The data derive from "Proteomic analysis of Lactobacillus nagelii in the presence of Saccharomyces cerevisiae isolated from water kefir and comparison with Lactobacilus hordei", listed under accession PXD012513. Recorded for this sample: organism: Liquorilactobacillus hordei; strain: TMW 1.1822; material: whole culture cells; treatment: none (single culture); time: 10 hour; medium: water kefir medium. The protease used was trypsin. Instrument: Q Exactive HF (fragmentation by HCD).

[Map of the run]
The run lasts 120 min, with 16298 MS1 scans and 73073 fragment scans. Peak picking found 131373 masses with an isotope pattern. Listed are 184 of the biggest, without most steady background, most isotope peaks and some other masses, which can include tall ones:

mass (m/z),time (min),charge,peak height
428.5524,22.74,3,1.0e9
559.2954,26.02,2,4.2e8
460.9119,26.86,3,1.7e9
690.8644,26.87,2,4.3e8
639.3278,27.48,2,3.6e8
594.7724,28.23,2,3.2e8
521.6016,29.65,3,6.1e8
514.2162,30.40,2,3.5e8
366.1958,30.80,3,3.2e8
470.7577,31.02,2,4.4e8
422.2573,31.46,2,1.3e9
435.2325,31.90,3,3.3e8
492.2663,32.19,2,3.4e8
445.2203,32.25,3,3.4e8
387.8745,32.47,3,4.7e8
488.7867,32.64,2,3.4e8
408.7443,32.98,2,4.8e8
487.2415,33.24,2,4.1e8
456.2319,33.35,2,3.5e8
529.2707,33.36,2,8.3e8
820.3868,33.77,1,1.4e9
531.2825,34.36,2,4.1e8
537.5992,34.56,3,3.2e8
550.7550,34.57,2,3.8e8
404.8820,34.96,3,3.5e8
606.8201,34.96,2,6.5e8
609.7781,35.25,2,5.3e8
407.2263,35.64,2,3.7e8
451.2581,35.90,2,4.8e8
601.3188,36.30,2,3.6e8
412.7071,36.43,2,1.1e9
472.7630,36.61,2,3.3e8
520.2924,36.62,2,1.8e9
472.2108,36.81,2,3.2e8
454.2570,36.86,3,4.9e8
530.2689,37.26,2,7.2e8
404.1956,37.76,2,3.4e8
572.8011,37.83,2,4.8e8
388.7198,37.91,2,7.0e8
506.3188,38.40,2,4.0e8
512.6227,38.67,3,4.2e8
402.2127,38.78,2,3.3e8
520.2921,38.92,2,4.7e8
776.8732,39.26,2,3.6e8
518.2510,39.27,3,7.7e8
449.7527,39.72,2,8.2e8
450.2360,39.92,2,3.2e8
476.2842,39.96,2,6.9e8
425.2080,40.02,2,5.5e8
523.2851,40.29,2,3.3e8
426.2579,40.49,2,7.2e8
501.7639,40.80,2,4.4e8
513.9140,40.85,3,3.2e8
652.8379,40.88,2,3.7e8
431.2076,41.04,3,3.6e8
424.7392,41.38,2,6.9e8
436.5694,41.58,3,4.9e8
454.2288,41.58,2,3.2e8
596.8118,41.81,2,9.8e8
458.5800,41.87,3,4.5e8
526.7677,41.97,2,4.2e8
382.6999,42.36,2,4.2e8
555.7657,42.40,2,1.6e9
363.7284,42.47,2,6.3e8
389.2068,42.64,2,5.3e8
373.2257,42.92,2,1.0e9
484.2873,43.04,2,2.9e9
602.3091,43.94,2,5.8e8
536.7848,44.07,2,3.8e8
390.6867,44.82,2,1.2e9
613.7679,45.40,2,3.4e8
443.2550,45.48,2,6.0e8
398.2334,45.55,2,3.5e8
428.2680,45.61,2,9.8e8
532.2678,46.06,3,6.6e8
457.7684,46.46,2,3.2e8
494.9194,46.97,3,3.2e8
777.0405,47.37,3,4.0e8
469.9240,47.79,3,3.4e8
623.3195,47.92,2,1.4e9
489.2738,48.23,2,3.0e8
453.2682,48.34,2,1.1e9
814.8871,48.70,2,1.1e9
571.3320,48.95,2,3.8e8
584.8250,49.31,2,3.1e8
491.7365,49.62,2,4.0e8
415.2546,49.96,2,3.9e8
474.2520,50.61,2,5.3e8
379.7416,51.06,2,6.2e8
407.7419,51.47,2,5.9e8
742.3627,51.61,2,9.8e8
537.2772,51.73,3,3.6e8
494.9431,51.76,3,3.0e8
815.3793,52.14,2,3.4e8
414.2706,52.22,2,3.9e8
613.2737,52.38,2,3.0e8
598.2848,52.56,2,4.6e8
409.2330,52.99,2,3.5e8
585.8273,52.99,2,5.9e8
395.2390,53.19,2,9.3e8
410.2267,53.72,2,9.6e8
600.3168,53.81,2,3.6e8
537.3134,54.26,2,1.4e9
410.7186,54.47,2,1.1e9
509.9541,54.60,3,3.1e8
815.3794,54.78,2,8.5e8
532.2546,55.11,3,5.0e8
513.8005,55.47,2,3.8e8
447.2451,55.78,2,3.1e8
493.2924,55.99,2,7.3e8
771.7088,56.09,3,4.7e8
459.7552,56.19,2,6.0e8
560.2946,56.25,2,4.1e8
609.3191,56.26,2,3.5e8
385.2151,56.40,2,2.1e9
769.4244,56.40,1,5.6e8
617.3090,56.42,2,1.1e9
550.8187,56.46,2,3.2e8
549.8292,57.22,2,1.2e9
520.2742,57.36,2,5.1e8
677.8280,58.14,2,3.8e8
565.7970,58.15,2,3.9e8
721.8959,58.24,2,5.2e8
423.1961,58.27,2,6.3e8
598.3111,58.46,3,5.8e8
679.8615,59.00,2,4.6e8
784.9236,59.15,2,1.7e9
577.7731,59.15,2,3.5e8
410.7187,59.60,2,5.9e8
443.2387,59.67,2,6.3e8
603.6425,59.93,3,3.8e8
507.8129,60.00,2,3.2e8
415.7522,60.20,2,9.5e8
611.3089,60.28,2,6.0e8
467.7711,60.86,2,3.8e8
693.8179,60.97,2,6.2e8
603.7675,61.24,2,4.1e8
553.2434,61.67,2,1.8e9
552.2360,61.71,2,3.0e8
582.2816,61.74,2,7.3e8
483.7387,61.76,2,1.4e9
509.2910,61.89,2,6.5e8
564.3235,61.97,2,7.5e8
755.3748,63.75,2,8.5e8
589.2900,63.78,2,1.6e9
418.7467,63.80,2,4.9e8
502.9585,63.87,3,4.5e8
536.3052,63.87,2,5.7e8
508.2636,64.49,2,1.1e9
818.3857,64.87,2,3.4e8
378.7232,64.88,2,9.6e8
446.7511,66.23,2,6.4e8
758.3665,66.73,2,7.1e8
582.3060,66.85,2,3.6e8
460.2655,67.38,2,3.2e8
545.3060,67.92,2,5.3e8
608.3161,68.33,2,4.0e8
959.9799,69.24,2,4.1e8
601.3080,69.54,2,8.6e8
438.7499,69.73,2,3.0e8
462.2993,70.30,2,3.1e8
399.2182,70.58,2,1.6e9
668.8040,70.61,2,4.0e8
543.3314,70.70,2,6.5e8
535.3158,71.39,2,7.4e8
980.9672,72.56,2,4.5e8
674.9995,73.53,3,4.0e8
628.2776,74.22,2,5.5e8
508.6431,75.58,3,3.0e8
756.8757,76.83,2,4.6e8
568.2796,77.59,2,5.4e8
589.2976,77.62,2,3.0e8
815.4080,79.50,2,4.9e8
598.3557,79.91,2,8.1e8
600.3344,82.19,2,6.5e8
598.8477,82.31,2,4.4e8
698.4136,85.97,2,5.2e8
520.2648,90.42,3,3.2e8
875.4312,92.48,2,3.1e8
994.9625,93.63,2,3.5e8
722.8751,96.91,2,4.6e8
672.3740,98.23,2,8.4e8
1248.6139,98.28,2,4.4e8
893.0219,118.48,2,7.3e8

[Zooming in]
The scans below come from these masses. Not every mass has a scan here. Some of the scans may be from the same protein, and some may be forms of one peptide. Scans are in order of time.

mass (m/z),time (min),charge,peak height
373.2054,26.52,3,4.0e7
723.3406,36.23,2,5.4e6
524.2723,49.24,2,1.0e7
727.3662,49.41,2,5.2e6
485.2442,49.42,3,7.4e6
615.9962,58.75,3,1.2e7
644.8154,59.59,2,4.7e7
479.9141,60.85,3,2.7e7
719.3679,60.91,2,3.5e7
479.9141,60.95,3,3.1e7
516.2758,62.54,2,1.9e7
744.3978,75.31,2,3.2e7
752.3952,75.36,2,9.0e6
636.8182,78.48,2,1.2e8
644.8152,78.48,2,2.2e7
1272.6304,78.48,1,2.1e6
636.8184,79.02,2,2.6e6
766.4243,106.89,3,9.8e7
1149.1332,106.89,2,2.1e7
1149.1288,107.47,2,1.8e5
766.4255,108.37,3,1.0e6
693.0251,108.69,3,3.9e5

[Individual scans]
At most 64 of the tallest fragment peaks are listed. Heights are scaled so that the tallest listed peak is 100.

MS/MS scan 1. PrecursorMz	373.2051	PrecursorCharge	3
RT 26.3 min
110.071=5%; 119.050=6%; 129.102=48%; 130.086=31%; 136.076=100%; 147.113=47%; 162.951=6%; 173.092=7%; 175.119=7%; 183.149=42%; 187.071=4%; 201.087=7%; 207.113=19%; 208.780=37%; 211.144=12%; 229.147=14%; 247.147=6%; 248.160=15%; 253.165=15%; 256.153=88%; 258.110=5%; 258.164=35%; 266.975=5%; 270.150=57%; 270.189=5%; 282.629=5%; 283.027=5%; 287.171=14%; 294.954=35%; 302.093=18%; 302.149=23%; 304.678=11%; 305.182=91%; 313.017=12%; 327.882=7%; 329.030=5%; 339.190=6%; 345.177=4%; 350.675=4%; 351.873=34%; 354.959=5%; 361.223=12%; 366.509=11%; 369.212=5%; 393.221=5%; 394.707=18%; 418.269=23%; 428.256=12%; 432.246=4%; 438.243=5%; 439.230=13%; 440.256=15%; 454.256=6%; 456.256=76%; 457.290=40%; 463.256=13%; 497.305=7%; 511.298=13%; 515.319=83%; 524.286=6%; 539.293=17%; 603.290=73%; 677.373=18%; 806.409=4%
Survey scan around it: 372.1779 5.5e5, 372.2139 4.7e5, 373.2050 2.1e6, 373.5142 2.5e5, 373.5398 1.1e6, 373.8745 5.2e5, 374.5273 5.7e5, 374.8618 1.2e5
Ions assigned:
ion	m/z
y1-18	129.102
y1-17	130.086
y1	147.113
PI-28 internal	183.149
EG internal	187.071
PI internal	211.144
y2	248.160
b2-17	253.165
y5(2+)	258.164
b2	270.189
y3-18	287.171
b5(2+)	302.149
y3	305.182
b6(2+)	350.675
p-64(3+)	351.873
PIGT internal	369.212
y4	418.269
b4-18	438.243
b4-17	439.230
b4	456.256
y5-18	497.305
y5	515.319
b5-64	539.293
b5	603.290
Shortlist:
#1 LREGM(ox)PIGTK, probability 99%
Protein: Large ribosomal subunit protein uL5 (rplE, A0A3S6QMI5, Liquorilactobacillus hordei)

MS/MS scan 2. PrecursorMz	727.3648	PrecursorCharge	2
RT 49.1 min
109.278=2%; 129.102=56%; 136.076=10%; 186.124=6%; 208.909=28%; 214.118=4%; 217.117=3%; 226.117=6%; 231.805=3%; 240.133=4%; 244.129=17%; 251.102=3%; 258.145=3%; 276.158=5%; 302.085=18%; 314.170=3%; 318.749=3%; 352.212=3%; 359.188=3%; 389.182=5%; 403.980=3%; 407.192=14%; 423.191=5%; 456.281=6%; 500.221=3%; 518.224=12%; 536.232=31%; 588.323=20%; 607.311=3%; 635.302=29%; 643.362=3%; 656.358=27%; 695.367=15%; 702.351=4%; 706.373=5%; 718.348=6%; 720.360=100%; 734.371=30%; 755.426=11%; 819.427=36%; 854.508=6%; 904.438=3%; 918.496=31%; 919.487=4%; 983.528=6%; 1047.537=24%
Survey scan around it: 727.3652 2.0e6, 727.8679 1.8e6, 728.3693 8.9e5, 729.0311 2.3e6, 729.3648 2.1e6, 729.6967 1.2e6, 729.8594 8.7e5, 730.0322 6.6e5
Ions assigned:
ion	m/z
y1-18	129.102
immonium Y	136.076
DK internal	244.129
a2	251.102
y2-18	258.145
y2	276.158
b3-18	389.182
b3	407.192
y3	423.191
KEVV internal	456.281
b4-18	518.224
b4	536.232
y10(2+)	588.323
a5	607.311
b5	635.302
y6-64	656.358
p-64(2+)	695.367
y6-18	702.351
a6	706.373
y6	720.360
b6	734.371
y7-64	755.426
y7	819.427
y8	918.496
y9	1047.537
Shortlist:
#1 YDKEVVPSIM(ox)EK, probability 99%
Protein: Large ribosomal subunit protein uL5 (rplE, A0A3S6QMI5, Liquorilactobacillus hordei)

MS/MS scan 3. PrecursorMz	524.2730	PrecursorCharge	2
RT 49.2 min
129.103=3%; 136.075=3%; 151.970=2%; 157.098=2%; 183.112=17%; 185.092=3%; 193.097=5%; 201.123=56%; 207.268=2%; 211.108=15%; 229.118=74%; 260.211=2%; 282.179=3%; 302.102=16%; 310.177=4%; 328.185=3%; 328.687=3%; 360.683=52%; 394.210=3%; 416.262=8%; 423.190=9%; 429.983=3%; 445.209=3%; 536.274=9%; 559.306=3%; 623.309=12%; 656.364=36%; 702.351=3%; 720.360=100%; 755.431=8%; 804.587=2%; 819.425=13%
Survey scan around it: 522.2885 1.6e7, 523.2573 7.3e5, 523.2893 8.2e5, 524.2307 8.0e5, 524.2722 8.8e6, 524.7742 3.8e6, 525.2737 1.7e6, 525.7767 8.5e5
Against scan 2, the neutral mass is about 406.18 Da lighter. The peaks in common include that scan's y3, y6 and y7. Moved by the same mass: that scan's b5 to 229.118 (b2 here), b6 to 328.185 (b3 here).
Ions assigned:
ion	m/z
y1-18	129.103
PS-28 internal	157.098
PS internal	185.092
a2	201.123
b2-18	211.108
b2	229.118
b3-18	310.177
b3	328.185
y6-64(2+)	328.687
y6(2+)	360.683
y3	423.190
PSIM(ox) internal	445.209
y4	536.274
y5-64	559.306
y5	623.309
y6-64	656.364
y6-18	702.351
y6	720.360
y7-64	755.431
y7	819.425
Shortlist:
#1 EVVPSIM(ox)EK, probability 99%
Protein: Large ribosomal subunit protein uL5 (rplE, A0A3S6QMI5, Liquorilactobacillus hordei)

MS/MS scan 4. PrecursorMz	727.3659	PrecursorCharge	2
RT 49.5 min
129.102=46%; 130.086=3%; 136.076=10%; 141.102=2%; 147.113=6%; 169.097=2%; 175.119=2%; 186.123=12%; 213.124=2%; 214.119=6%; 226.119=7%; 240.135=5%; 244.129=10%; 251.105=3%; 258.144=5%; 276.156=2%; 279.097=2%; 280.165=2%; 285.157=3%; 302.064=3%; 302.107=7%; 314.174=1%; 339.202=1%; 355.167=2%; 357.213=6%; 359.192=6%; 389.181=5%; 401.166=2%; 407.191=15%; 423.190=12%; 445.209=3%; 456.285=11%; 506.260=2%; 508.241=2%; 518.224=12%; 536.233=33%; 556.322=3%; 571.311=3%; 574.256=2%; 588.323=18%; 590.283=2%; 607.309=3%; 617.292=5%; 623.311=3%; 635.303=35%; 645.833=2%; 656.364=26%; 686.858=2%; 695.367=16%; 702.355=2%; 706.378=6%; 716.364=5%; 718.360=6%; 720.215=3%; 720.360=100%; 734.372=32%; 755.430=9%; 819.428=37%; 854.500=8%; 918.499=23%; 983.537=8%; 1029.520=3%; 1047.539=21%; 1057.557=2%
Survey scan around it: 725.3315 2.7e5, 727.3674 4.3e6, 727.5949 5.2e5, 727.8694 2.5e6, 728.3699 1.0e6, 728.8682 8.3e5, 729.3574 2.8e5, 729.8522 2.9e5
Same precursor as scan 2 and at about the same time. The peaks in common include scan 2's b6, y2, y3, y6, y7, y8, y9 and y10(2+).
Ions assigned:
ion	m/z
y1-18	129.102
y1-17	130.086
immonium Y	136.076
y1	147.113
DK internal	244.129
a2	251.105
y2-18	258.144
y2	276.156
b2	279.097
KEV-18 internal	339.202
KEV internal	357.213
y3-64	359.192
b3-18	389.181
b3	407.191
y3	423.190
PSIM(ox) internal	445.209
KEVV internal	456.285
a4	508.241
b4-18	518.224
b4	536.233
y10-64(2+)	556.322
PSIM(ox)E internal	574.256
y10(2+)	588.323
a5	607.309
b5-18	617.292
y5	623.311
b5	635.303
y11(2+)	645.833
y6-64	656.364
p-64(2+)	695.367
y6-18	702.355
a6	706.378
b6-18	716.364
p-18(2+)	718.360
y6	720.360
b6	734.372
y7-64	755.430
y7	819.428
y8-64	854.500
y8	918.499
y9-64	983.537
y9-18	1029.520
y9	1047.539
Shortlist:
#1 YDKEVVPSIM(ox)EK, probability 99%
Protein: Large ribosomal subunit protein uL5 (rplE, A0A3S6QMI5, Liquorilactobacillus hordei)

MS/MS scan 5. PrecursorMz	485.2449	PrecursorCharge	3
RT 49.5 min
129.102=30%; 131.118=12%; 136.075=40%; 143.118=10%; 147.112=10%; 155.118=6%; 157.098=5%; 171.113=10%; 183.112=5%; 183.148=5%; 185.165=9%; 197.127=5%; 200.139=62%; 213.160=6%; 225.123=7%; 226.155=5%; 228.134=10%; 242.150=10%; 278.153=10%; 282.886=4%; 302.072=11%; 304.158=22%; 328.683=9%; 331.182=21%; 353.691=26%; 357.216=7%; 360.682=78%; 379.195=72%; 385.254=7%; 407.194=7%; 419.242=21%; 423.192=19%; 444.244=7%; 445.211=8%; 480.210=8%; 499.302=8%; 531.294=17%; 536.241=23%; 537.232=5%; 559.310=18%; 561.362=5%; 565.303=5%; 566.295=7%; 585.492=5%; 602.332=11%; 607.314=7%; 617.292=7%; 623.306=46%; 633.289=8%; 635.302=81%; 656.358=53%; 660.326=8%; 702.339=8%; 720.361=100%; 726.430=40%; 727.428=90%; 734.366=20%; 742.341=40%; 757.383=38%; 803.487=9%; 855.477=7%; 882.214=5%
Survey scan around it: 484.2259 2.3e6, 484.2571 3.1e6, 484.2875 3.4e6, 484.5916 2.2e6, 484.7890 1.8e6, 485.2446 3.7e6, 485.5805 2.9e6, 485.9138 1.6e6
The same neutral mass as scan 2, in a different charge state and at about the same time. Recurring here: scan 2's b3, b4, b5, b6, y3 and y6.
Ions assigned:
ion	m/z
y1-18	129.102
immonium Y	136.075
y1	147.112
VP internal	197.127
y6-64(2+)	328.683
KEV internal	357.216
y6(2+)	360.682
a3	379.195
b3	407.194
y3	423.192
PSIM(ox) internal	445.211
b4	536.241
y5-64	559.310
b5-18	617.292
y5	623.306
b5	635.302
y6-64	656.358
y6-18	702.339
y6	720.361
b6	734.366
Shortlist:
#1 YDKEVVPSIM(ox)EK, probability 99%
Protein: Large ribosomal subunit protein uL5 (rplE, A0A3S6QMI5, Liquorilactobacillus hordei)

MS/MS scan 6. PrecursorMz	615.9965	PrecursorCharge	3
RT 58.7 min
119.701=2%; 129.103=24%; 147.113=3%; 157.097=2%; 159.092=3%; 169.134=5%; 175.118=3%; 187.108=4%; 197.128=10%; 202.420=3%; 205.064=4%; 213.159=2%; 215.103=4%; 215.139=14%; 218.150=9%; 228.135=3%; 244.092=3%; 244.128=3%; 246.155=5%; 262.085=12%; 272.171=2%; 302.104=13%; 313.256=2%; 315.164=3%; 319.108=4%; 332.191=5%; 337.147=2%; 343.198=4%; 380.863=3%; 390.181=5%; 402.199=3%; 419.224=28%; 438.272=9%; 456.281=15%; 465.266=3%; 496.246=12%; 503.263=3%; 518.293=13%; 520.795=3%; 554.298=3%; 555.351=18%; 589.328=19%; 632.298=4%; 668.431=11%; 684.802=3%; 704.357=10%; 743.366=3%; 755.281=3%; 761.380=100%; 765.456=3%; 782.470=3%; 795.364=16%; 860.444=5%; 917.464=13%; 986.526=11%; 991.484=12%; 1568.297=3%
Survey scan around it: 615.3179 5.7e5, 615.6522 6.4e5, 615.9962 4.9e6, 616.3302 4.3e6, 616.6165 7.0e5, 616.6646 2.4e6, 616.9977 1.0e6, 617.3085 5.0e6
Ions assigned:
ion	m/z
y1-18	129.103
y1	147.113
GV internal	157.097
a2	187.108
M(ox)G internal	205.064
IV internal	213.159
b2	215.103
y2	218.150
IN internal	228.135
GDA internal	244.092
DK internal	244.128
NM(ox) internal	262.085
y3-17	315.164
NM(ox)G internal	319.108
y3	332.191
b3	343.198
y4-17	402.199
y4	419.224
b4-18	438.272
b4	456.281
b8(2+)	465.266
y5	518.293
b5	555.351
y6	589.328
b6	668.431
y7	704.357
y8-18	743.366
y8	761.380
b7-17	765.456
b7	782.470
y9	860.444
y10	917.464
b9	986.526
Shortlist:
#1 VDKIVINM(ox)GVGDAVSNAK, probability 99%
Protein: Large ribosomal subunit protein uL5 (rplE, A0A3S6QMI5, Liquorilactobacillus hordei)

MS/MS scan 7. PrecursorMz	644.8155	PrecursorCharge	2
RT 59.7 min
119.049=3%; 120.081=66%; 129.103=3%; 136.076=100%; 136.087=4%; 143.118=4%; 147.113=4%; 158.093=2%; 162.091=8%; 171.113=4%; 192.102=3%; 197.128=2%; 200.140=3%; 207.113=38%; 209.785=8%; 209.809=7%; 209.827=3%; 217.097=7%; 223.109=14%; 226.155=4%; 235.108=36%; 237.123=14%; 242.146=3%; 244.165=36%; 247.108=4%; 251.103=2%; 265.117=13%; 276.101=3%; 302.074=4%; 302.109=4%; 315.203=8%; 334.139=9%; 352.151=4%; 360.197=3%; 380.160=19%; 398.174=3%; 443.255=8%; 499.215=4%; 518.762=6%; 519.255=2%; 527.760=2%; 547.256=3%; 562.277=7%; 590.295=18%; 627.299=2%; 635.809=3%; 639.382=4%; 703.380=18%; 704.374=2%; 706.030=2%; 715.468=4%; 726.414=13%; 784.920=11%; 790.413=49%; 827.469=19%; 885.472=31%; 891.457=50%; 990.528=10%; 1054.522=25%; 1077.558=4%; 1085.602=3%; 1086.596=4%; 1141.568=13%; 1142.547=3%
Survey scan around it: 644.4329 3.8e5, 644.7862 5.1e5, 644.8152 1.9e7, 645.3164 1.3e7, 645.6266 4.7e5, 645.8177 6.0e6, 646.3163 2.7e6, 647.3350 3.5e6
Ions assigned:
ion	m/z
immonium F	120.081
y1-18	129.103
immonium Y	136.076
y1	147.113
a2	207.113
b2-18	217.097
SY-28 internal	223.109
y2-18	226.155
b2	235.108
YT-28 internal	237.123
y2	244.165
YT-18 internal	247.108
SY internal	251.103
YT internal	265.117
M(ox)Q internal	276.101
y3	315.203
SYT-18 internal	334.139
SYT internal	352.151
b3-18	380.160
b3	398.174
y4	443.255
b4	499.215
y9-18(2+)	518.762
y9-17(2+)	519.255
y9(2+)	527.760
y10-18(2+)	562.277
y5	590.295
p-18(2+)	635.809
y6-64	639.382
y6	703.380
y7-64	726.414
y7	790.413
y8	891.457
y9-64	990.528
y9	1054.522
y10-64	1077.558
y10	1141.568
Shortlist:
#1 FSYTSIM(ox)QAPK, probability 99%
Protein: Large ribosomal subunit protein uL5 (rplE, A0A3S6QMI5, Liquorilactobacillus hordei)

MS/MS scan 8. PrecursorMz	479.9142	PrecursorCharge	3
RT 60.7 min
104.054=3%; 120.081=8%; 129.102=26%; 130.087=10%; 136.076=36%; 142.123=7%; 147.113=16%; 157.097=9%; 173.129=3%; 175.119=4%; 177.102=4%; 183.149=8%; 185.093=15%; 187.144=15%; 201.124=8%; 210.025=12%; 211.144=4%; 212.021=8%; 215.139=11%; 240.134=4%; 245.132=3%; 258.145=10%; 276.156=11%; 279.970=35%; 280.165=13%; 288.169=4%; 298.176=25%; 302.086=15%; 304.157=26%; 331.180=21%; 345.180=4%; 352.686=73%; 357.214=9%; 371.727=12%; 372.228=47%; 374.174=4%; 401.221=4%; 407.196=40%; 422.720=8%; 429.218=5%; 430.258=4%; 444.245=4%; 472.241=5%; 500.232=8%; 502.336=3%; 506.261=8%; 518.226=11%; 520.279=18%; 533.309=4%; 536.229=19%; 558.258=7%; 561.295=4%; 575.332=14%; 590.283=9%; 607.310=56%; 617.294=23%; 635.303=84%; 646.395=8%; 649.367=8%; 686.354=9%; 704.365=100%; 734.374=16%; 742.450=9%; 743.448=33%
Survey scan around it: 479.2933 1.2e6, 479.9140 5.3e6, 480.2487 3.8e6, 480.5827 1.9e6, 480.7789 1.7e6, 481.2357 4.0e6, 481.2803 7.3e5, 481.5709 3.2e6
Against scan 5, this peptide measures about 15.99 Da lighter. Shared peaks include scan 5's b3, b4, b5, b6 and y1. Moved by the same mass, divided by the ion's charge: scan 5's y5 to 607.310, y6 to 704.365, y6(2+) to 352.686.
Ions assigned:
ion	m/z
immonium M	104.054
y1-18	129.102
y1-17	130.087
immonium Y	136.076
y1	147.113
PS-28 internal	157.097
SI-28 internal	173.129
PS internal	185.093
SI internal	201.124
IM internal	245.132
y2-18	258.145
y2	276.156
PSI-18 internal	280.165
PSI internal	298.176
y5(2+)	304.157
y6(2+)	352.686
KEV internal	357.214
IME internal	374.174
b3	407.196
PSIM internal	429.218
DKEV internal	472.241
b4-18	518.226
y4	520.279
b4	536.229
PSIME internal	558.258
y5-17	590.283
y5	607.310
b5-18	617.294
b5	635.303
y6-18	686.354
y6	704.365
b6	734.374
Shortlist:
#1 YDKEVVPSIMEK, probability 99%
Protein: Large ribosomal subunit protein uL5 (rplE, A0A3S6QMI5, Liquorilactobacillus hordei)

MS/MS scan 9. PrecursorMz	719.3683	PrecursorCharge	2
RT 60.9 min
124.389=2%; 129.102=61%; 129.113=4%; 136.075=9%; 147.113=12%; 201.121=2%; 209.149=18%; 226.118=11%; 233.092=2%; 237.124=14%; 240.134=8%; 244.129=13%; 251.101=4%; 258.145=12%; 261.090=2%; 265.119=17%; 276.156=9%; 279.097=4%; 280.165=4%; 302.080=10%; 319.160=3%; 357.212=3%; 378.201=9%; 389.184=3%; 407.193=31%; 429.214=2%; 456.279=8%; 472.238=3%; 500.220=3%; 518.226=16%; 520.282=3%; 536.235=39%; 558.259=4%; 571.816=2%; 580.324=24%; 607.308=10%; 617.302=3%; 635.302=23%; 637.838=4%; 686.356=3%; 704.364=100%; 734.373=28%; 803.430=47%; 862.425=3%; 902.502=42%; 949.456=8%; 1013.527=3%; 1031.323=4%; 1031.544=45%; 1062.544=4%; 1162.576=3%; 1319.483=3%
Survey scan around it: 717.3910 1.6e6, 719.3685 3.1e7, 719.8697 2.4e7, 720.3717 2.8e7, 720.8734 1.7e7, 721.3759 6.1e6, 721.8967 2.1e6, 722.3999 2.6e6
Same neutral mass as scan 8, at another charge and at about the same time. Shared peaks include that scan's b4, b5, b6, y1, y2, y4, y5 and y6.
Ions assigned:
ion	m/z
y1-18	129.102
immonium Y	136.075
y1	147.113
DK internal	244.129
a2	251.101
y2-18	258.145
b2-18	261.090
y2	276.156
b2	279.097
KEV internal	357.212
b3-18	389.184
b3	407.193
PSIM internal	429.214
KEVV internal	456.279
DKEV internal	472.238
b4-18	518.226
y4	520.282
b4	536.235
PSIME internal	558.259
y10-17(2+)	571.816
y10(2+)	580.324
y5	607.308
b5	635.302
y11(2+)	637.838
y6-18	686.356
y6	704.364
b6	734.373
y7	803.430
y8	902.502
b9-18	1013.527
b9	1031.544
b10	1162.576
Shortlist:
#1 YDKEVVPSIMEK, probability 99%
Protein: Large ribosomal subunit protein uL5 (rplE, A0A3S6QMI5, Liquorilactobacillus hordei)

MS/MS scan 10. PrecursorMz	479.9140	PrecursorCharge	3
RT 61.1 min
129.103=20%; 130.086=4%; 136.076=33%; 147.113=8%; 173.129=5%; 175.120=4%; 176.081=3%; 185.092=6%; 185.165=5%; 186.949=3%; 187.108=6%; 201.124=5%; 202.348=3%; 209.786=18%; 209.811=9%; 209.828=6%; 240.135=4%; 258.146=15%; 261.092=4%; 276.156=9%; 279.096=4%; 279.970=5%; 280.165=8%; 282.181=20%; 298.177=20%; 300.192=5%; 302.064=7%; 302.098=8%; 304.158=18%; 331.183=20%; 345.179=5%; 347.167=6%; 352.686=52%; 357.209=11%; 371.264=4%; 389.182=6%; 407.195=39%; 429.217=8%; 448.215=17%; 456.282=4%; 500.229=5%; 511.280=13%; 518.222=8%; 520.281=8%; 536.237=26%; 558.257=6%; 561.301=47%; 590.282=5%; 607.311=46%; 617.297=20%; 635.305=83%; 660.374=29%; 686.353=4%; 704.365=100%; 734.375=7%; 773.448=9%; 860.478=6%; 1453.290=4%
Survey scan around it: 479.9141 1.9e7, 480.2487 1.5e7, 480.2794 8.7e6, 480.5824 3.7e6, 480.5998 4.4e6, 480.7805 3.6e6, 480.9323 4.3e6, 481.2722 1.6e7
Same precursor as scan 8 and at about the same time. Shared peaks include scan 8's b6, y1, y2, y4, y5, y5(2+), y6 and y6(2+).
Ions assigned:
ion	m/z
y1-18	129.103
y1-17	130.086
immonium Y	136.076
y1	147.113
SI-28 internal	173.129
PS internal	185.092
SI internal	201.124
y2-18	258.146
ME internal	261.092
y2	276.156
b2	279.096
PSI-18 internal	280.165
PSI internal	298.177
y5(2+)	304.158
y6(2+)	352.686
b3-18	389.182
b3	407.195
PSIM internal	429.217
KEVV internal	456.282
b4-18	518.222
y4	520.281
b4	536.237
PSIME internal	558.257
y5-17	590.282
y5	607.311
b5-18	617.297
b5	635.305
y6-18	686.353
y6	704.365
b6	734.375
Shortlist:
#1 YDKEVVPSIMEK, probability 99%
Protein: Large ribosomal subunit protein uL5 (rplE, A0A3S6QMI5, Liquorilactobacillus hordei)

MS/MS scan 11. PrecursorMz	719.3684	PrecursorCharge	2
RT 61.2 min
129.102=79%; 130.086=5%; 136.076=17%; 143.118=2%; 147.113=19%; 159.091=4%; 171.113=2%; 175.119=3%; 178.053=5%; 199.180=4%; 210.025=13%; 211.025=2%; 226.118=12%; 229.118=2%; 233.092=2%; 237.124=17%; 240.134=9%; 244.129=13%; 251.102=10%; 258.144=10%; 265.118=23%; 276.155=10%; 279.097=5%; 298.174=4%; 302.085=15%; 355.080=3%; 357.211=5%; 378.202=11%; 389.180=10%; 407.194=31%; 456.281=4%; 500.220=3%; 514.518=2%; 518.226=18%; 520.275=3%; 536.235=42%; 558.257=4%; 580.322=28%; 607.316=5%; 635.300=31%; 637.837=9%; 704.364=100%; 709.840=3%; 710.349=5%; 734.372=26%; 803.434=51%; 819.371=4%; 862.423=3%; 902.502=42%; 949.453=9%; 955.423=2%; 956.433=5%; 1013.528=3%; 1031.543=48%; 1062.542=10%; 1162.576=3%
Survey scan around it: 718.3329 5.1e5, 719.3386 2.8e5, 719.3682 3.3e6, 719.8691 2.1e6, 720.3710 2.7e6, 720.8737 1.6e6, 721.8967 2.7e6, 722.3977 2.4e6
The same precursor as scan 9 and at about the same time. Shared peaks include that scan's y2, y4, y5, y6, y7, y8, y10(2+) and y11(2+).
Ions assigned:
ion	m/z
y1-18	129.102
y1-17	130.086
immonium Y	136.076
y1	147.113
EV internal	229.118
DK internal	244.129
a2	251.102
y2-18	258.144
y2	276.155
b2	279.097
PSI internal	298.174
KEV internal	357.211
b3-18	389.180
b3	407.194
KEVV internal	456.281
b4-18	518.226
y4	520.275
b4	536.235
PSIME internal	558.257
y10(2+)	580.322
y5	607.316
b5	635.300
y11(2+)	637.837
y6	704.364
b6	734.372
y7	803.434
y8	902.502
b9-18	1013.528
b9	1031.543
b10	1162.576
Shortlist:
#1 YDKEVVPSIMEK, probability 99%
Protein: Large ribosomal subunit protein uL5 (rplE, A0A3S6QMI5, Liquorilactobacillus hordei)

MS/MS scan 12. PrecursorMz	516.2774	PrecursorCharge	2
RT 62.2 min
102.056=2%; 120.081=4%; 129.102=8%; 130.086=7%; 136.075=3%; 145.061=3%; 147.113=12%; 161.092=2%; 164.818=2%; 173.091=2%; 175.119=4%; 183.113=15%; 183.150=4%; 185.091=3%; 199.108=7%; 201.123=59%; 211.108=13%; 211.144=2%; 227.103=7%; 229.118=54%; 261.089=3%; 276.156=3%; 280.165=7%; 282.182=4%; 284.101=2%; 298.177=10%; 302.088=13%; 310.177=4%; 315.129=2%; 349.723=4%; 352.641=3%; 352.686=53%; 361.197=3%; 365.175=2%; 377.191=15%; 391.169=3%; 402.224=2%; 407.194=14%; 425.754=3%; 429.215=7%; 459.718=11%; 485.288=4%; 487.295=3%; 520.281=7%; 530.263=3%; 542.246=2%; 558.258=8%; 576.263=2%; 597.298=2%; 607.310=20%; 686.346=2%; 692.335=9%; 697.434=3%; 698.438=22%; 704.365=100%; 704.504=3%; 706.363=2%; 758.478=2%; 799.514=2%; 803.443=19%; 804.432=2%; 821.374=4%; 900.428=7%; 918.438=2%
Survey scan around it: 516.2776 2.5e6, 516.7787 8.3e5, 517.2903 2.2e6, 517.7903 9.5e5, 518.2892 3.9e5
Relative to scan 3, the neutral mass is about 15.99 Da lighter. The peaks in common include that scan's b2. Moved by the same mass, divided by the ion's charge: scan 3's y3 to 407.194, y4 to 520.281, y5 to 607.310, y6 to 704.365, y6(2+) to 352.686.
Ions assigned:
ion	m/z
a1	102.056
y1-18	129.102
y1-17	130.086
y1	147.113
PS internal	185.091
a2	201.123
b2-18	211.108
b2	229.118
ME internal	261.089
y2	276.156
PSI-18 internal	280.165
PSI internal	298.177
b3-18	310.177
y6(2+)	352.686
y7(2+)	402.224
y3	407.194
PSIM internal	429.215
y4	520.281
PSIME internal	558.258
y5	607.310
y6-18	686.346
y6	704.365
y7	803.443
Shortlist:
#1 EVVPSIMEK, probability 99%
Protein: Large ribosomal subunit protein uL5 (rplE, A0A3S6QMI5, Liquorilactobacillus hordei)

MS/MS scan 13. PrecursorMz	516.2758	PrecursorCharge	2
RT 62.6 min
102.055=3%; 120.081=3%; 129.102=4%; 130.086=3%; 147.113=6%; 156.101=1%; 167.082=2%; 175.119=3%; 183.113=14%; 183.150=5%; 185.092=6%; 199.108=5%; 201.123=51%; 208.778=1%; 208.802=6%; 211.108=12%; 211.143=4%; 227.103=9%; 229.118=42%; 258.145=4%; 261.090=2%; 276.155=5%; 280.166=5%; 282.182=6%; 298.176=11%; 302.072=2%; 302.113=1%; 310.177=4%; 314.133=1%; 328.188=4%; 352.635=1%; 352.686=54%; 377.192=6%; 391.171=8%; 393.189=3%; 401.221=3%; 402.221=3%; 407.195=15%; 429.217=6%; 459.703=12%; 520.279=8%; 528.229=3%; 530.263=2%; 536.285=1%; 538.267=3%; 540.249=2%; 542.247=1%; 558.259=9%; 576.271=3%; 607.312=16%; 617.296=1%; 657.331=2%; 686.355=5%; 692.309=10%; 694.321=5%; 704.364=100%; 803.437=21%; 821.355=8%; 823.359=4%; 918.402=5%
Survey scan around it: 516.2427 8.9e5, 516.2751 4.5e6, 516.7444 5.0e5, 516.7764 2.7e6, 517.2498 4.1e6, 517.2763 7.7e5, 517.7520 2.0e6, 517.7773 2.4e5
The same precursor as scan 12 and at about the same time. Shared peaks include scan 12's y2, y3, y4, y5, y6, y6(2+), y7 and y7(2+).
Ions assigned:
ion	m/z
a1	102.055
y1-18	129.102
y1-17	130.086
y1	147.113
PS-18 internal	167.082
PS internal	185.092
a2	201.123
b2-18	211.108
b2	229.118
y2-18	258.145
ME internal	261.090
y2	276.155
PSI-18 internal	280.166
PSI internal	298.176
b3-18	310.177
b3	328.188
y6(2+)	352.686
y7(2+)	402.221
y3	407.195
PSIM internal	429.217
y4	520.279
PSIME internal	558.259
y5	607.312
y6-18	686.355
y6	704.364
y7	803.437
Shortlist:
#1 EVVPSIMEK, probability 99%
Protein: Large ribosomal subunit protein uL5 (rplE, A0A3S6QMI5, Liquorilactobacillus hordei)

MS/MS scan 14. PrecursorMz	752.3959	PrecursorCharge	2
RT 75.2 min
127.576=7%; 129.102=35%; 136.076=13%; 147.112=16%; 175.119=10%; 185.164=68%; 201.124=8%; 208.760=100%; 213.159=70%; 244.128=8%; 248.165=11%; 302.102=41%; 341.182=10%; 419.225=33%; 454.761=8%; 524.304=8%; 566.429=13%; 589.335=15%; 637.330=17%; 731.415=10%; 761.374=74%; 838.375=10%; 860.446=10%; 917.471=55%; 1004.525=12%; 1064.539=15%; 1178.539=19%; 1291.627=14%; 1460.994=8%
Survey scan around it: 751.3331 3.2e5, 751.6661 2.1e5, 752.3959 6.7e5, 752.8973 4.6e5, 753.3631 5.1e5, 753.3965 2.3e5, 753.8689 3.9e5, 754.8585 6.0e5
Against scan 6, this peptide measures about 342.19 Da lighter. Shared peaks include scan 6's y1, y4, y6, y8, y9 and y10. Shifted by that mass: that scan's b5 to 213.159 (b2 here).
Ions assigned:
ion	m/z
y1-18	129.102
y1	147.112
a2	185.164
y2-17	201.124
b2	213.159
y4	419.225
y6	589.335
y8	761.374
y9	860.446
y10	917.471
y12	1178.539
y13	1291.627
Shortlist:
#1 IVINM(ox)GVGDAVSNAK, probability 99%
Protein: Large ribosomal subunit protein uL5 (rplE, A0A3S6QMI5, Liquorilactobacillus hordei)

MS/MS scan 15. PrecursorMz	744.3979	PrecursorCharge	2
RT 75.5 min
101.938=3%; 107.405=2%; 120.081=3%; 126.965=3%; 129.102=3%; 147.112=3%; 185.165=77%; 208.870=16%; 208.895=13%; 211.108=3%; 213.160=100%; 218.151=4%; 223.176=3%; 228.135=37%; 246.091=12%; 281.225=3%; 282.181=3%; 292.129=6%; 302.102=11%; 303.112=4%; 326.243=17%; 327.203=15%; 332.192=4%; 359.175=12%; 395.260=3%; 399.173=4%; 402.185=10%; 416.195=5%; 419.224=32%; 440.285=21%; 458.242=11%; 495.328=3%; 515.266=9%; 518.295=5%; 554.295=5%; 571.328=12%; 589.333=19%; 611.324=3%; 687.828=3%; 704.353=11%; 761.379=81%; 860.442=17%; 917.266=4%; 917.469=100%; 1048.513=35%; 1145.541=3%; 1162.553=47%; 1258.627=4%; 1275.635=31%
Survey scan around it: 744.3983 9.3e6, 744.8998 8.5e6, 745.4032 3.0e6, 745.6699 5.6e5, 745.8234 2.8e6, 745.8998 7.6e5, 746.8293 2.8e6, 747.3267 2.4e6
Against scan 14, this peptide measures about 16.00 Da lighter. The peaks in common include that scan's b2, y1, y4, y6, y8, y9 and y10. Moved by the same mass: that scan's y12 to 1162.553, y13 to 1275.635.
Ions assigned:
ion	m/z
y1-18	129.102
y1	147.112
a2	185.165
b2	213.160
y2	218.151
IN internal	228.135
NM internal	246.091
NMG internal	303.112
b3	326.243
VIN internal	327.203
y3	332.192
INM internal	359.175
INMG internal	416.195
y4	419.224
b4	440.285
VINM internal	458.242
y5	518.295
b5-17	554.295
b5	571.328
y6	589.333
b6-17	611.324
y7	704.353
y8	761.379
y9	860.442
y10	917.469
y11	1048.513
y12-17	1145.541
y12	1162.553
y13-17	1258.627
y13	1275.635
Shortlist:
#1 IVINMGVGDAVSNAK, probability 99%
Protein: Large ribosomal subunit protein uL5 (rplE, A0A3S6QMI5, Liquorilactobacillus hordei)

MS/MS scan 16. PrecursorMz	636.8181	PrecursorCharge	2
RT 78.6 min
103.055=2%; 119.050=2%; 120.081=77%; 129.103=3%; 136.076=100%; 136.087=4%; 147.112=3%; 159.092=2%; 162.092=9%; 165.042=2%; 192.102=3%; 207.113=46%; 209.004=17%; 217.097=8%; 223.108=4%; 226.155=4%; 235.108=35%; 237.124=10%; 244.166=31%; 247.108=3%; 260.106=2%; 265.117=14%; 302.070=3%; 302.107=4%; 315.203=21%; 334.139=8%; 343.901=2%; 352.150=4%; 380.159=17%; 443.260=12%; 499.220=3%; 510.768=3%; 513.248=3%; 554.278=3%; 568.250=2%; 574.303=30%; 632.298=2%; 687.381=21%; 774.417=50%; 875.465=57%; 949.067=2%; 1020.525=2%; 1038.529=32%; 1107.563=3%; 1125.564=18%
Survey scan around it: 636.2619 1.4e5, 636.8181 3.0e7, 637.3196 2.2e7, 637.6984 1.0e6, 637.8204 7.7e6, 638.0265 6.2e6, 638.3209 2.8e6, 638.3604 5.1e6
Compared with scan 7, the neutral mass is about 15.99 Da lighter. The peaks in common include scan 7's b2, b4, y1, y2, y3 and y4. Shifted by that mass: scan 7's y5 to 574.303, y6 to 687.381, y7 to 774.417, y8 to 875.465, y9 to 1038.529.
Ions assigned:
ion	m/z
immonium F	120.081
y1-18	129.103
immonium Y	136.076
y1	147.112
a2	207.113
b2-18	217.097
y2-18	226.155
b2	235.108
YT-28 internal	237.124
y2	244.166
YT-18 internal	247.108
MQ internal	260.106
YT internal	265.117
y3	315.203
SYT-18 internal	334.139
SYT internal	352.150
b3-18	380.159
y4	443.260
b4	499.220
y9-18(2+)	510.768
y10-18(2+)	554.278
y5	574.303
y6	687.381
y7	774.417
y8	875.465
y9-18	1020.525
y9	1038.529
y10-18	1107.563
y10	1125.564
Shortlist:
#1 FSYTSIMQAPK, probability 99%
Protein: Large ribosomal subunit protein uL5 (rplE, A0A3S6QMI5, Liquorilactobacillus hordei)

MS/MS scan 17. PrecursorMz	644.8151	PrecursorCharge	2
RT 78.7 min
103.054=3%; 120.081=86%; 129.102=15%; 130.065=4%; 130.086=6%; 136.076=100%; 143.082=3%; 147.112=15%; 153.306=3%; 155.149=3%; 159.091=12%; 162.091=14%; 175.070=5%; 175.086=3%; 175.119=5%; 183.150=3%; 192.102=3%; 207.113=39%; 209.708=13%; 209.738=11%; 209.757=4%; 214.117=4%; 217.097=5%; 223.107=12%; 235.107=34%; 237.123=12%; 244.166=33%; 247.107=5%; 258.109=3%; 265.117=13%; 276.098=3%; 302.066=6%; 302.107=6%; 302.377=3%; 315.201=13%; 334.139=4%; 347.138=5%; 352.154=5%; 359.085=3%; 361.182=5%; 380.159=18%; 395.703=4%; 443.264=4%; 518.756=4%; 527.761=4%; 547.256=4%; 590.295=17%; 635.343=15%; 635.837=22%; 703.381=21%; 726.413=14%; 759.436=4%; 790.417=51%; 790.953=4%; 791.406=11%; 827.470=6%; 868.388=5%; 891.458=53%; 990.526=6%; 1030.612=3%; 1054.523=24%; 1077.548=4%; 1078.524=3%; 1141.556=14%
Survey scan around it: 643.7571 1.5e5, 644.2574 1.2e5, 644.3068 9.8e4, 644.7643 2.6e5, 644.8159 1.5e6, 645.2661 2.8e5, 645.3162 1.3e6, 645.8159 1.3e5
The same precursor as scan 7, but 19 min later. Recurring here: scan 7's y4, y5, y6, y7, y8, y9, y9(2+) and y10.
Ions assigned:
ion	m/z
immonium F	120.081
y1-18	129.102
y1-17	130.086
immonium Y	136.076
y1	147.112
a2	207.113
b2-18	217.097
b2	235.107
YT-28 internal	237.123
y2	244.166
YT-18 internal	247.107
YT internal	265.117
M(ox)Q internal	276.098
y3	315.201
M(ox)QA internal	347.138
b3-18	380.159
y7(2+)	395.703
y4	443.264
y9-18(2+)	518.756
y9(2+)	527.761
y5	590.295
y6	703.381
y7-64	726.413
y7	790.417
y8	891.458
y9-64	990.526
y9	1054.523
y10-64	1077.548
b10-64	1078.524
y10	1141.556
Shortlist:
#1 FSYTSIM(ox)QAPK, probability 99%
Protein: Large ribosomal subunit protein uL5 (rplE, A0A3S6QMI5, Liquorilactobacillus hordei)

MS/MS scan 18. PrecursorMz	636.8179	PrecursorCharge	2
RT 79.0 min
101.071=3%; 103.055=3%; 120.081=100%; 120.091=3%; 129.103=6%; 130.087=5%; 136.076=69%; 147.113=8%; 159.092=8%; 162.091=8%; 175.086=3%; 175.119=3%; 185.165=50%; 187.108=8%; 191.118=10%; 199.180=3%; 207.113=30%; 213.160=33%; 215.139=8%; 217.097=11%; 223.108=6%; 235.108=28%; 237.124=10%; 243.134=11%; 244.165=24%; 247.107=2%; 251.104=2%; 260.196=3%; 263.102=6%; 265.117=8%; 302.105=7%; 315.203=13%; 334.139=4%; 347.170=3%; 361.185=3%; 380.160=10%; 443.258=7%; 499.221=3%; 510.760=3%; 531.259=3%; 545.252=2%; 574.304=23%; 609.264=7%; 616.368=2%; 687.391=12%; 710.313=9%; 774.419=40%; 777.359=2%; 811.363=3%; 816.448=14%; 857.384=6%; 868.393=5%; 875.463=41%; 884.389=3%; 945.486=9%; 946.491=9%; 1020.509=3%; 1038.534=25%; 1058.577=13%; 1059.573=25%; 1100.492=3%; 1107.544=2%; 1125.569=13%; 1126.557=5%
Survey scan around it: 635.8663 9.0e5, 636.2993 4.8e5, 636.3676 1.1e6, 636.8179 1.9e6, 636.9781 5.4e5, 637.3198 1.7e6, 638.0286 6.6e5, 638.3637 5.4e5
The same precursor as scan 16 and at about the same time. Shared peaks include that scan's y3, y4, y5, y6, y7, y8, y9 and y10.
Ions assigned:
ion	m/z
immonium Q	101.071
immonium F	120.081
y1-18	129.103
y1-17	130.087
immonium Y	136.076
y1	147.113
a2	207.113
b2-18	217.097
SY-28 internal	223.108
b2	235.108
YT-28 internal	237.124
y2	244.165
YT-18 internal	247.107
SY internal	251.104
YT internal	265.117
y3	315.203
b3-18	380.160
y4	443.258
b4	499.221
y9-18(2+)	510.760
y5	574.304
y6	687.391
y7	774.419
y8	875.463
y9-18	1020.509
y9	1038.534
y10-18	1107.544
y10	1125.569
Shortlist:
#1 FSYTSIMQAPK, probability 99%
Protein: Large ribosomal subunit protein uL5 (rplE, A0A3S6QMI5, Liquorilactobacillus hordei)

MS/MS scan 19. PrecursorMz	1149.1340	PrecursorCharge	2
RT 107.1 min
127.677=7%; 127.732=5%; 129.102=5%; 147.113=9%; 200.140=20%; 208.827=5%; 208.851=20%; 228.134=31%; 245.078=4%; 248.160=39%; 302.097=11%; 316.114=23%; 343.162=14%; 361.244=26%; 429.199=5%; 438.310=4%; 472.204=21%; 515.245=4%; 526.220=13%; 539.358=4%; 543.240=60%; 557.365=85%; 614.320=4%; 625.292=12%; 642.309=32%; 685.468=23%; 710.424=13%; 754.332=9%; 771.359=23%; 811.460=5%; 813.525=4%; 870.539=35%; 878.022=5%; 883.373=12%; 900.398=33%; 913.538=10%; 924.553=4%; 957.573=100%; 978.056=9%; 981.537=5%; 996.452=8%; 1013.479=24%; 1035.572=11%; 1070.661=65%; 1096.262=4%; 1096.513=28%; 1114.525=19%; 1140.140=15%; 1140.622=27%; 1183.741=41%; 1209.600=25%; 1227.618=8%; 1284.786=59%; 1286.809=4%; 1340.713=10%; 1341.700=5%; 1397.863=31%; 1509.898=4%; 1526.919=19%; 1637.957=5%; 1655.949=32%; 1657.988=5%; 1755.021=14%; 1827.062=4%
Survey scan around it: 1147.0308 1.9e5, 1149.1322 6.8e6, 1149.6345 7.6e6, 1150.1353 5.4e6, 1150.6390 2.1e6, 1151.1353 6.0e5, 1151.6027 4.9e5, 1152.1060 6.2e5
Ions assigned:
ion	m/z
y1-18	129.102
y1	147.113
a2	200.140
b2	228.134
DE internal	245.078
y2	248.160
DEA internal	316.114
b3	343.162
y3	361.244
LDEA internal	429.199
KPVI internal	438.310
b4	472.204
a5	515.245
b5-17	526.220
y5-18	539.358
b5	543.240
y5	557.365
b6-17	625.292
b6	642.309
y6	685.468
b7-17	754.332
b7	771.359
y7	813.525
y8	870.539
y16(2+)	878.022
b8-17	883.373
b8	900.398
y17(2+)	913.538
y9	957.573
y18(2+)	978.056
b9-17	996.452
b9	1013.479
y19(2+)	1035.572
y10	1070.661
b10-18	1096.513
b10	1114.525
p-18(2+)	1140.140
p-17(2+)	1140.622
y11	1183.741
b11-18	1209.600
b11	1227.618
y12	1284.786
y13	1397.863
y14-17	1509.898
y14	1526.919
y15-18	1637.957
y15	1655.949
y16	1755.021
Shortlist:
#1 NLDEAVEELTLISGQKPVITK, probability 99%
Protein: Large ribosomal subunit protein uL5 (rplE, A0A3S6QMI5, Liquorilactobacillus hordei)

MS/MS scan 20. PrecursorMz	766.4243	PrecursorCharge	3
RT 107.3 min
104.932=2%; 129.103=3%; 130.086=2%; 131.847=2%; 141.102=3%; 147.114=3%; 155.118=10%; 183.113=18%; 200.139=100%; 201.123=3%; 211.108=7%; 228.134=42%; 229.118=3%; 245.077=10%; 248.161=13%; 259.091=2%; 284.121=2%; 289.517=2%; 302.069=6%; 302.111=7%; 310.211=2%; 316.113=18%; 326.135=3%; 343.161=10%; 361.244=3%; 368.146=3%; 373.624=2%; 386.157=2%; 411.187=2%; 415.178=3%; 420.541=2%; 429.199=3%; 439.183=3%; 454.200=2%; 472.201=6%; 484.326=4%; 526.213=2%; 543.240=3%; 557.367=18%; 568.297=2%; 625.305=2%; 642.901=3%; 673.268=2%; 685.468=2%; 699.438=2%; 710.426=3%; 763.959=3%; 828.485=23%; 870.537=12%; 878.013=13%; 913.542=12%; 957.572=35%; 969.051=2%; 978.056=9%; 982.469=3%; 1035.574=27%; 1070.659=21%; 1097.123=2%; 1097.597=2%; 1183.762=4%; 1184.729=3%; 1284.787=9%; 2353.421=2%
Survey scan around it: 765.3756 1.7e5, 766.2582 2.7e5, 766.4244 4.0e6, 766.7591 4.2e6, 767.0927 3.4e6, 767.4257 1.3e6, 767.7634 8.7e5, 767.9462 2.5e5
Same neutral mass as scan 19, in a different charge state and at about the same time. Recurring here: that scan's y8, y9, y10, y12, y16(2+), y17(2+), y18(2+) and y19(2+).
Ions assigned:
ion	m/z
y1-18	129.103
y1-17	130.086
y1	147.114
IS-18 internal	183.113
a2	200.139
IS internal	201.123
b2-17	211.108
b2	228.134
LD internal	229.118
DE internal	245.077
y2	248.161
EE internal	259.091
PVI internal	310.211
DEA internal	316.113
b3-17	326.135
b3	343.161
y3	361.244
LDEA internal	429.199
b4-18	454.200
b4	472.201
b5-17	526.213
b5	543.240
y5	557.367
y12(2+)	642.901
y6	685.468
y13(2+)	699.438
y14(2+)	763.959
y15(2+)	828.485
y8	870.537
y16(2+)	878.013
y17(2+)	913.542
y9	957.572
y18-18(2+)	969.051
y18(2+)	978.056
y19(2+)	1035.574
y10	1070.659
y12	1284.787
Shortlist:
#1 NLDEAVEELTLISGQKPVITK, probability 99%
Protein: Large ribosomal subunit protein uL5 (rplE, A0A3S6QMI5, Liquorilactobacillus hordei)

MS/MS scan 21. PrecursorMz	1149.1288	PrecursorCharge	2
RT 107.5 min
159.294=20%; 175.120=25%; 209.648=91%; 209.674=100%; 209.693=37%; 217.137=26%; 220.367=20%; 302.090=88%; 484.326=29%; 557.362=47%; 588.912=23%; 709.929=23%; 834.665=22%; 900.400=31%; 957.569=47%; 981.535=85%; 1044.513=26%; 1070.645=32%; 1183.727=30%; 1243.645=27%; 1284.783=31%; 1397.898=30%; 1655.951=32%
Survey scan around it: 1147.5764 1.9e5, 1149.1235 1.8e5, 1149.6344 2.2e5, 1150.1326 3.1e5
The same neutral mass as scan 20, at another charge and at about the same time. Shared peaks include that scan's y5, y9, y10 and y12.
Ions assigned:
ion	m/z
y5	557.362
b8	900.400
y9	957.569
y10	1070.645
y11	1183.727
y12	1284.783
y13	1397.898
y15	1655.951
Shortlist:
#1 NLDEAVEELTLISGQKPVITK, probability 90%
Protein: Large ribosomal subunit protein uL5 (rplE, A0A3S6QMI5, Liquorilactobacillus hordei)

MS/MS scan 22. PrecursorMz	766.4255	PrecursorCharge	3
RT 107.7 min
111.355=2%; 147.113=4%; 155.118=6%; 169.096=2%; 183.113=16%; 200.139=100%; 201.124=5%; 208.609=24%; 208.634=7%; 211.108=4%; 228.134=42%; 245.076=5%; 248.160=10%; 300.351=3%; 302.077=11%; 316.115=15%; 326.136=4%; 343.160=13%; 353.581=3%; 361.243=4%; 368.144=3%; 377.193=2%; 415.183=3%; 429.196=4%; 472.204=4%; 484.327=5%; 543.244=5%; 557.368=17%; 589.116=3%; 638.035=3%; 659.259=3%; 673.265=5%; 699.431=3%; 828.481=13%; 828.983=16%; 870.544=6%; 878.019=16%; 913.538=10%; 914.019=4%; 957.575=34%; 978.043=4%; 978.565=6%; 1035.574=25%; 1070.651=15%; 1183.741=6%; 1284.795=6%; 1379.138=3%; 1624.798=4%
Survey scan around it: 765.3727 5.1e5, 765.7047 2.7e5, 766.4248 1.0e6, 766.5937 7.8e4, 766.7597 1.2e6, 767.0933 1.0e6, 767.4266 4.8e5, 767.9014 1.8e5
The same neutral mass as scan 19, in a different charge state. The peaks in common include that scan's y9, y10, y11, y12, y16(2+), y17(2+), y18(2+) and y19(2+).
Ions assigned:
ion	m/z
y1	147.113
IS-18 internal	183.113
a2	200.139
IS internal	201.124
b2-17	211.108
b2	228.134
DE internal	245.076
y2	248.160
DEA internal	316.115
b3-17	326.136
b3	343.160
y3	361.243
DEAV internal	415.183
LDEA internal	429.196
b4	472.204
b5	543.244
y5	557.368
y13(2+)	699.431
y15(2+)	828.481
y15(2+) M+1	828.983
y8	870.544
y16(2+)	878.019
y17(2+)	913.538
y9	957.575
y18(2+)	978.043
y19(2+)	1035.574
y10	1070.651
y11	1183.741
y12	1284.795
Shortlist:
#1 NLDEAVEELTLISGQKPVITK, probability 99%
Protein: Large ribosomal subunit protein uL5 (rplE, A0A3S6QMI5, Liquorilactobacillus hordei)

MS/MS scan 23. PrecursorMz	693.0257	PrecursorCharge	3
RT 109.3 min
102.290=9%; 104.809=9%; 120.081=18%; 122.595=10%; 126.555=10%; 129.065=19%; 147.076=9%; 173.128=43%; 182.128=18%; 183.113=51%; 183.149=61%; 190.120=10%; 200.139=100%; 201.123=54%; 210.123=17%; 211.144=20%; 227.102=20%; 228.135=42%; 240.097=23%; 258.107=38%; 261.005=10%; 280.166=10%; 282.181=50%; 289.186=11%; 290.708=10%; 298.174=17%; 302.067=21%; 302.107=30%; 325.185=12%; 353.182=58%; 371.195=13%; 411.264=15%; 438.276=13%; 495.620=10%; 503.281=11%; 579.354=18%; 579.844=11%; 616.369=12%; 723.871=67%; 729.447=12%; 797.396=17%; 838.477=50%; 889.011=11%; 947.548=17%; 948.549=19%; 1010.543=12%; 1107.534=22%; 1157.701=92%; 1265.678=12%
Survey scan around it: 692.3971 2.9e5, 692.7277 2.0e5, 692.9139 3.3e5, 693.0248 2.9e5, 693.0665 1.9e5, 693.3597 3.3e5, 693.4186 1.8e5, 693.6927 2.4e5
Ions assigned:
ion	m/z
immonium F	120.081
b2-18	240.097
b2	258.107
b3-18	353.182
b3	371.195
y12(2+)	723.871
y13(2+)	797.396
y9	1107.534
Shortlist:
#1 EQLIFPEIDFDDVNKVR, probability 85%
Protein: Large ribosomal subunit protein uL5 (rplE, A0A3S6QMI5, Liquorilactobacillus hordei)

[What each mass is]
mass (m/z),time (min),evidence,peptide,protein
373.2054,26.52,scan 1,LREGM(ox)PIGTK,rplE
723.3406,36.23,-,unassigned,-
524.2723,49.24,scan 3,EVVPSIM(ox)EK,rplE
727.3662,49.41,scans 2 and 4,YDKEVVPSIM(ox)EK,rplE
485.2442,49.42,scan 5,YDKEVVPSIM(ox)EK,rplE
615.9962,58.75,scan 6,VDKIVINM(ox)GVGDAVSNAK,rplE
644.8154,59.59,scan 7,FSYTSIM(ox)QAPK,rplE
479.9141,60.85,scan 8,YDKEVVPSIMEK,rplE
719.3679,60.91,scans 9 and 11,YDKEVVPSIMEK,rplE
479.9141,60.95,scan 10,YDKEVVPSIMEK,rplE
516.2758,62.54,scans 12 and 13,EVVPSIMEK,rplE
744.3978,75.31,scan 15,IVINMGVGDAVSNAK,rplE
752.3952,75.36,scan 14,IVINM(ox)GVGDAVSNAK,rplE
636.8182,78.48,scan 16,FSYTSIMQAPK,rplE
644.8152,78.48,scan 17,FSYTSIM(ox)QAPK,rplE
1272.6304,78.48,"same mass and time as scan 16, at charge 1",FSYTSIMQAPK,rplE
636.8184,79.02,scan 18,FSYTSIMQAPK,rplE
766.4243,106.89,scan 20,NLDEAVEELTLISGQKPVITK,rplE
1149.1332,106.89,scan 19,NLDEAVEELTLISGQKPVITK,rplE
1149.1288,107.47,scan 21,NLDEAVEELTLISGQKPVITK,rplE
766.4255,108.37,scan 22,NLDEAVEELTLISGQKPVITK,rplE
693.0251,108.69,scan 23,EQLIFPEIDFDDVNKVR,rplE

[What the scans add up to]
- Scans 1, 2, 3, 4, 5, 6, 7, 8, 9, 10, 11, 12, 13, 14, 15, 16, 17, 18, 19, 20, 21, 22 and 23: 8 peptides of Large ribosomal subunit protein uL5 (rplE, A0A3S6QMI5, Liquorilactobacillus hordei). These scans cover residues 9-70, 80-89 and 135-151 of its 180 residues.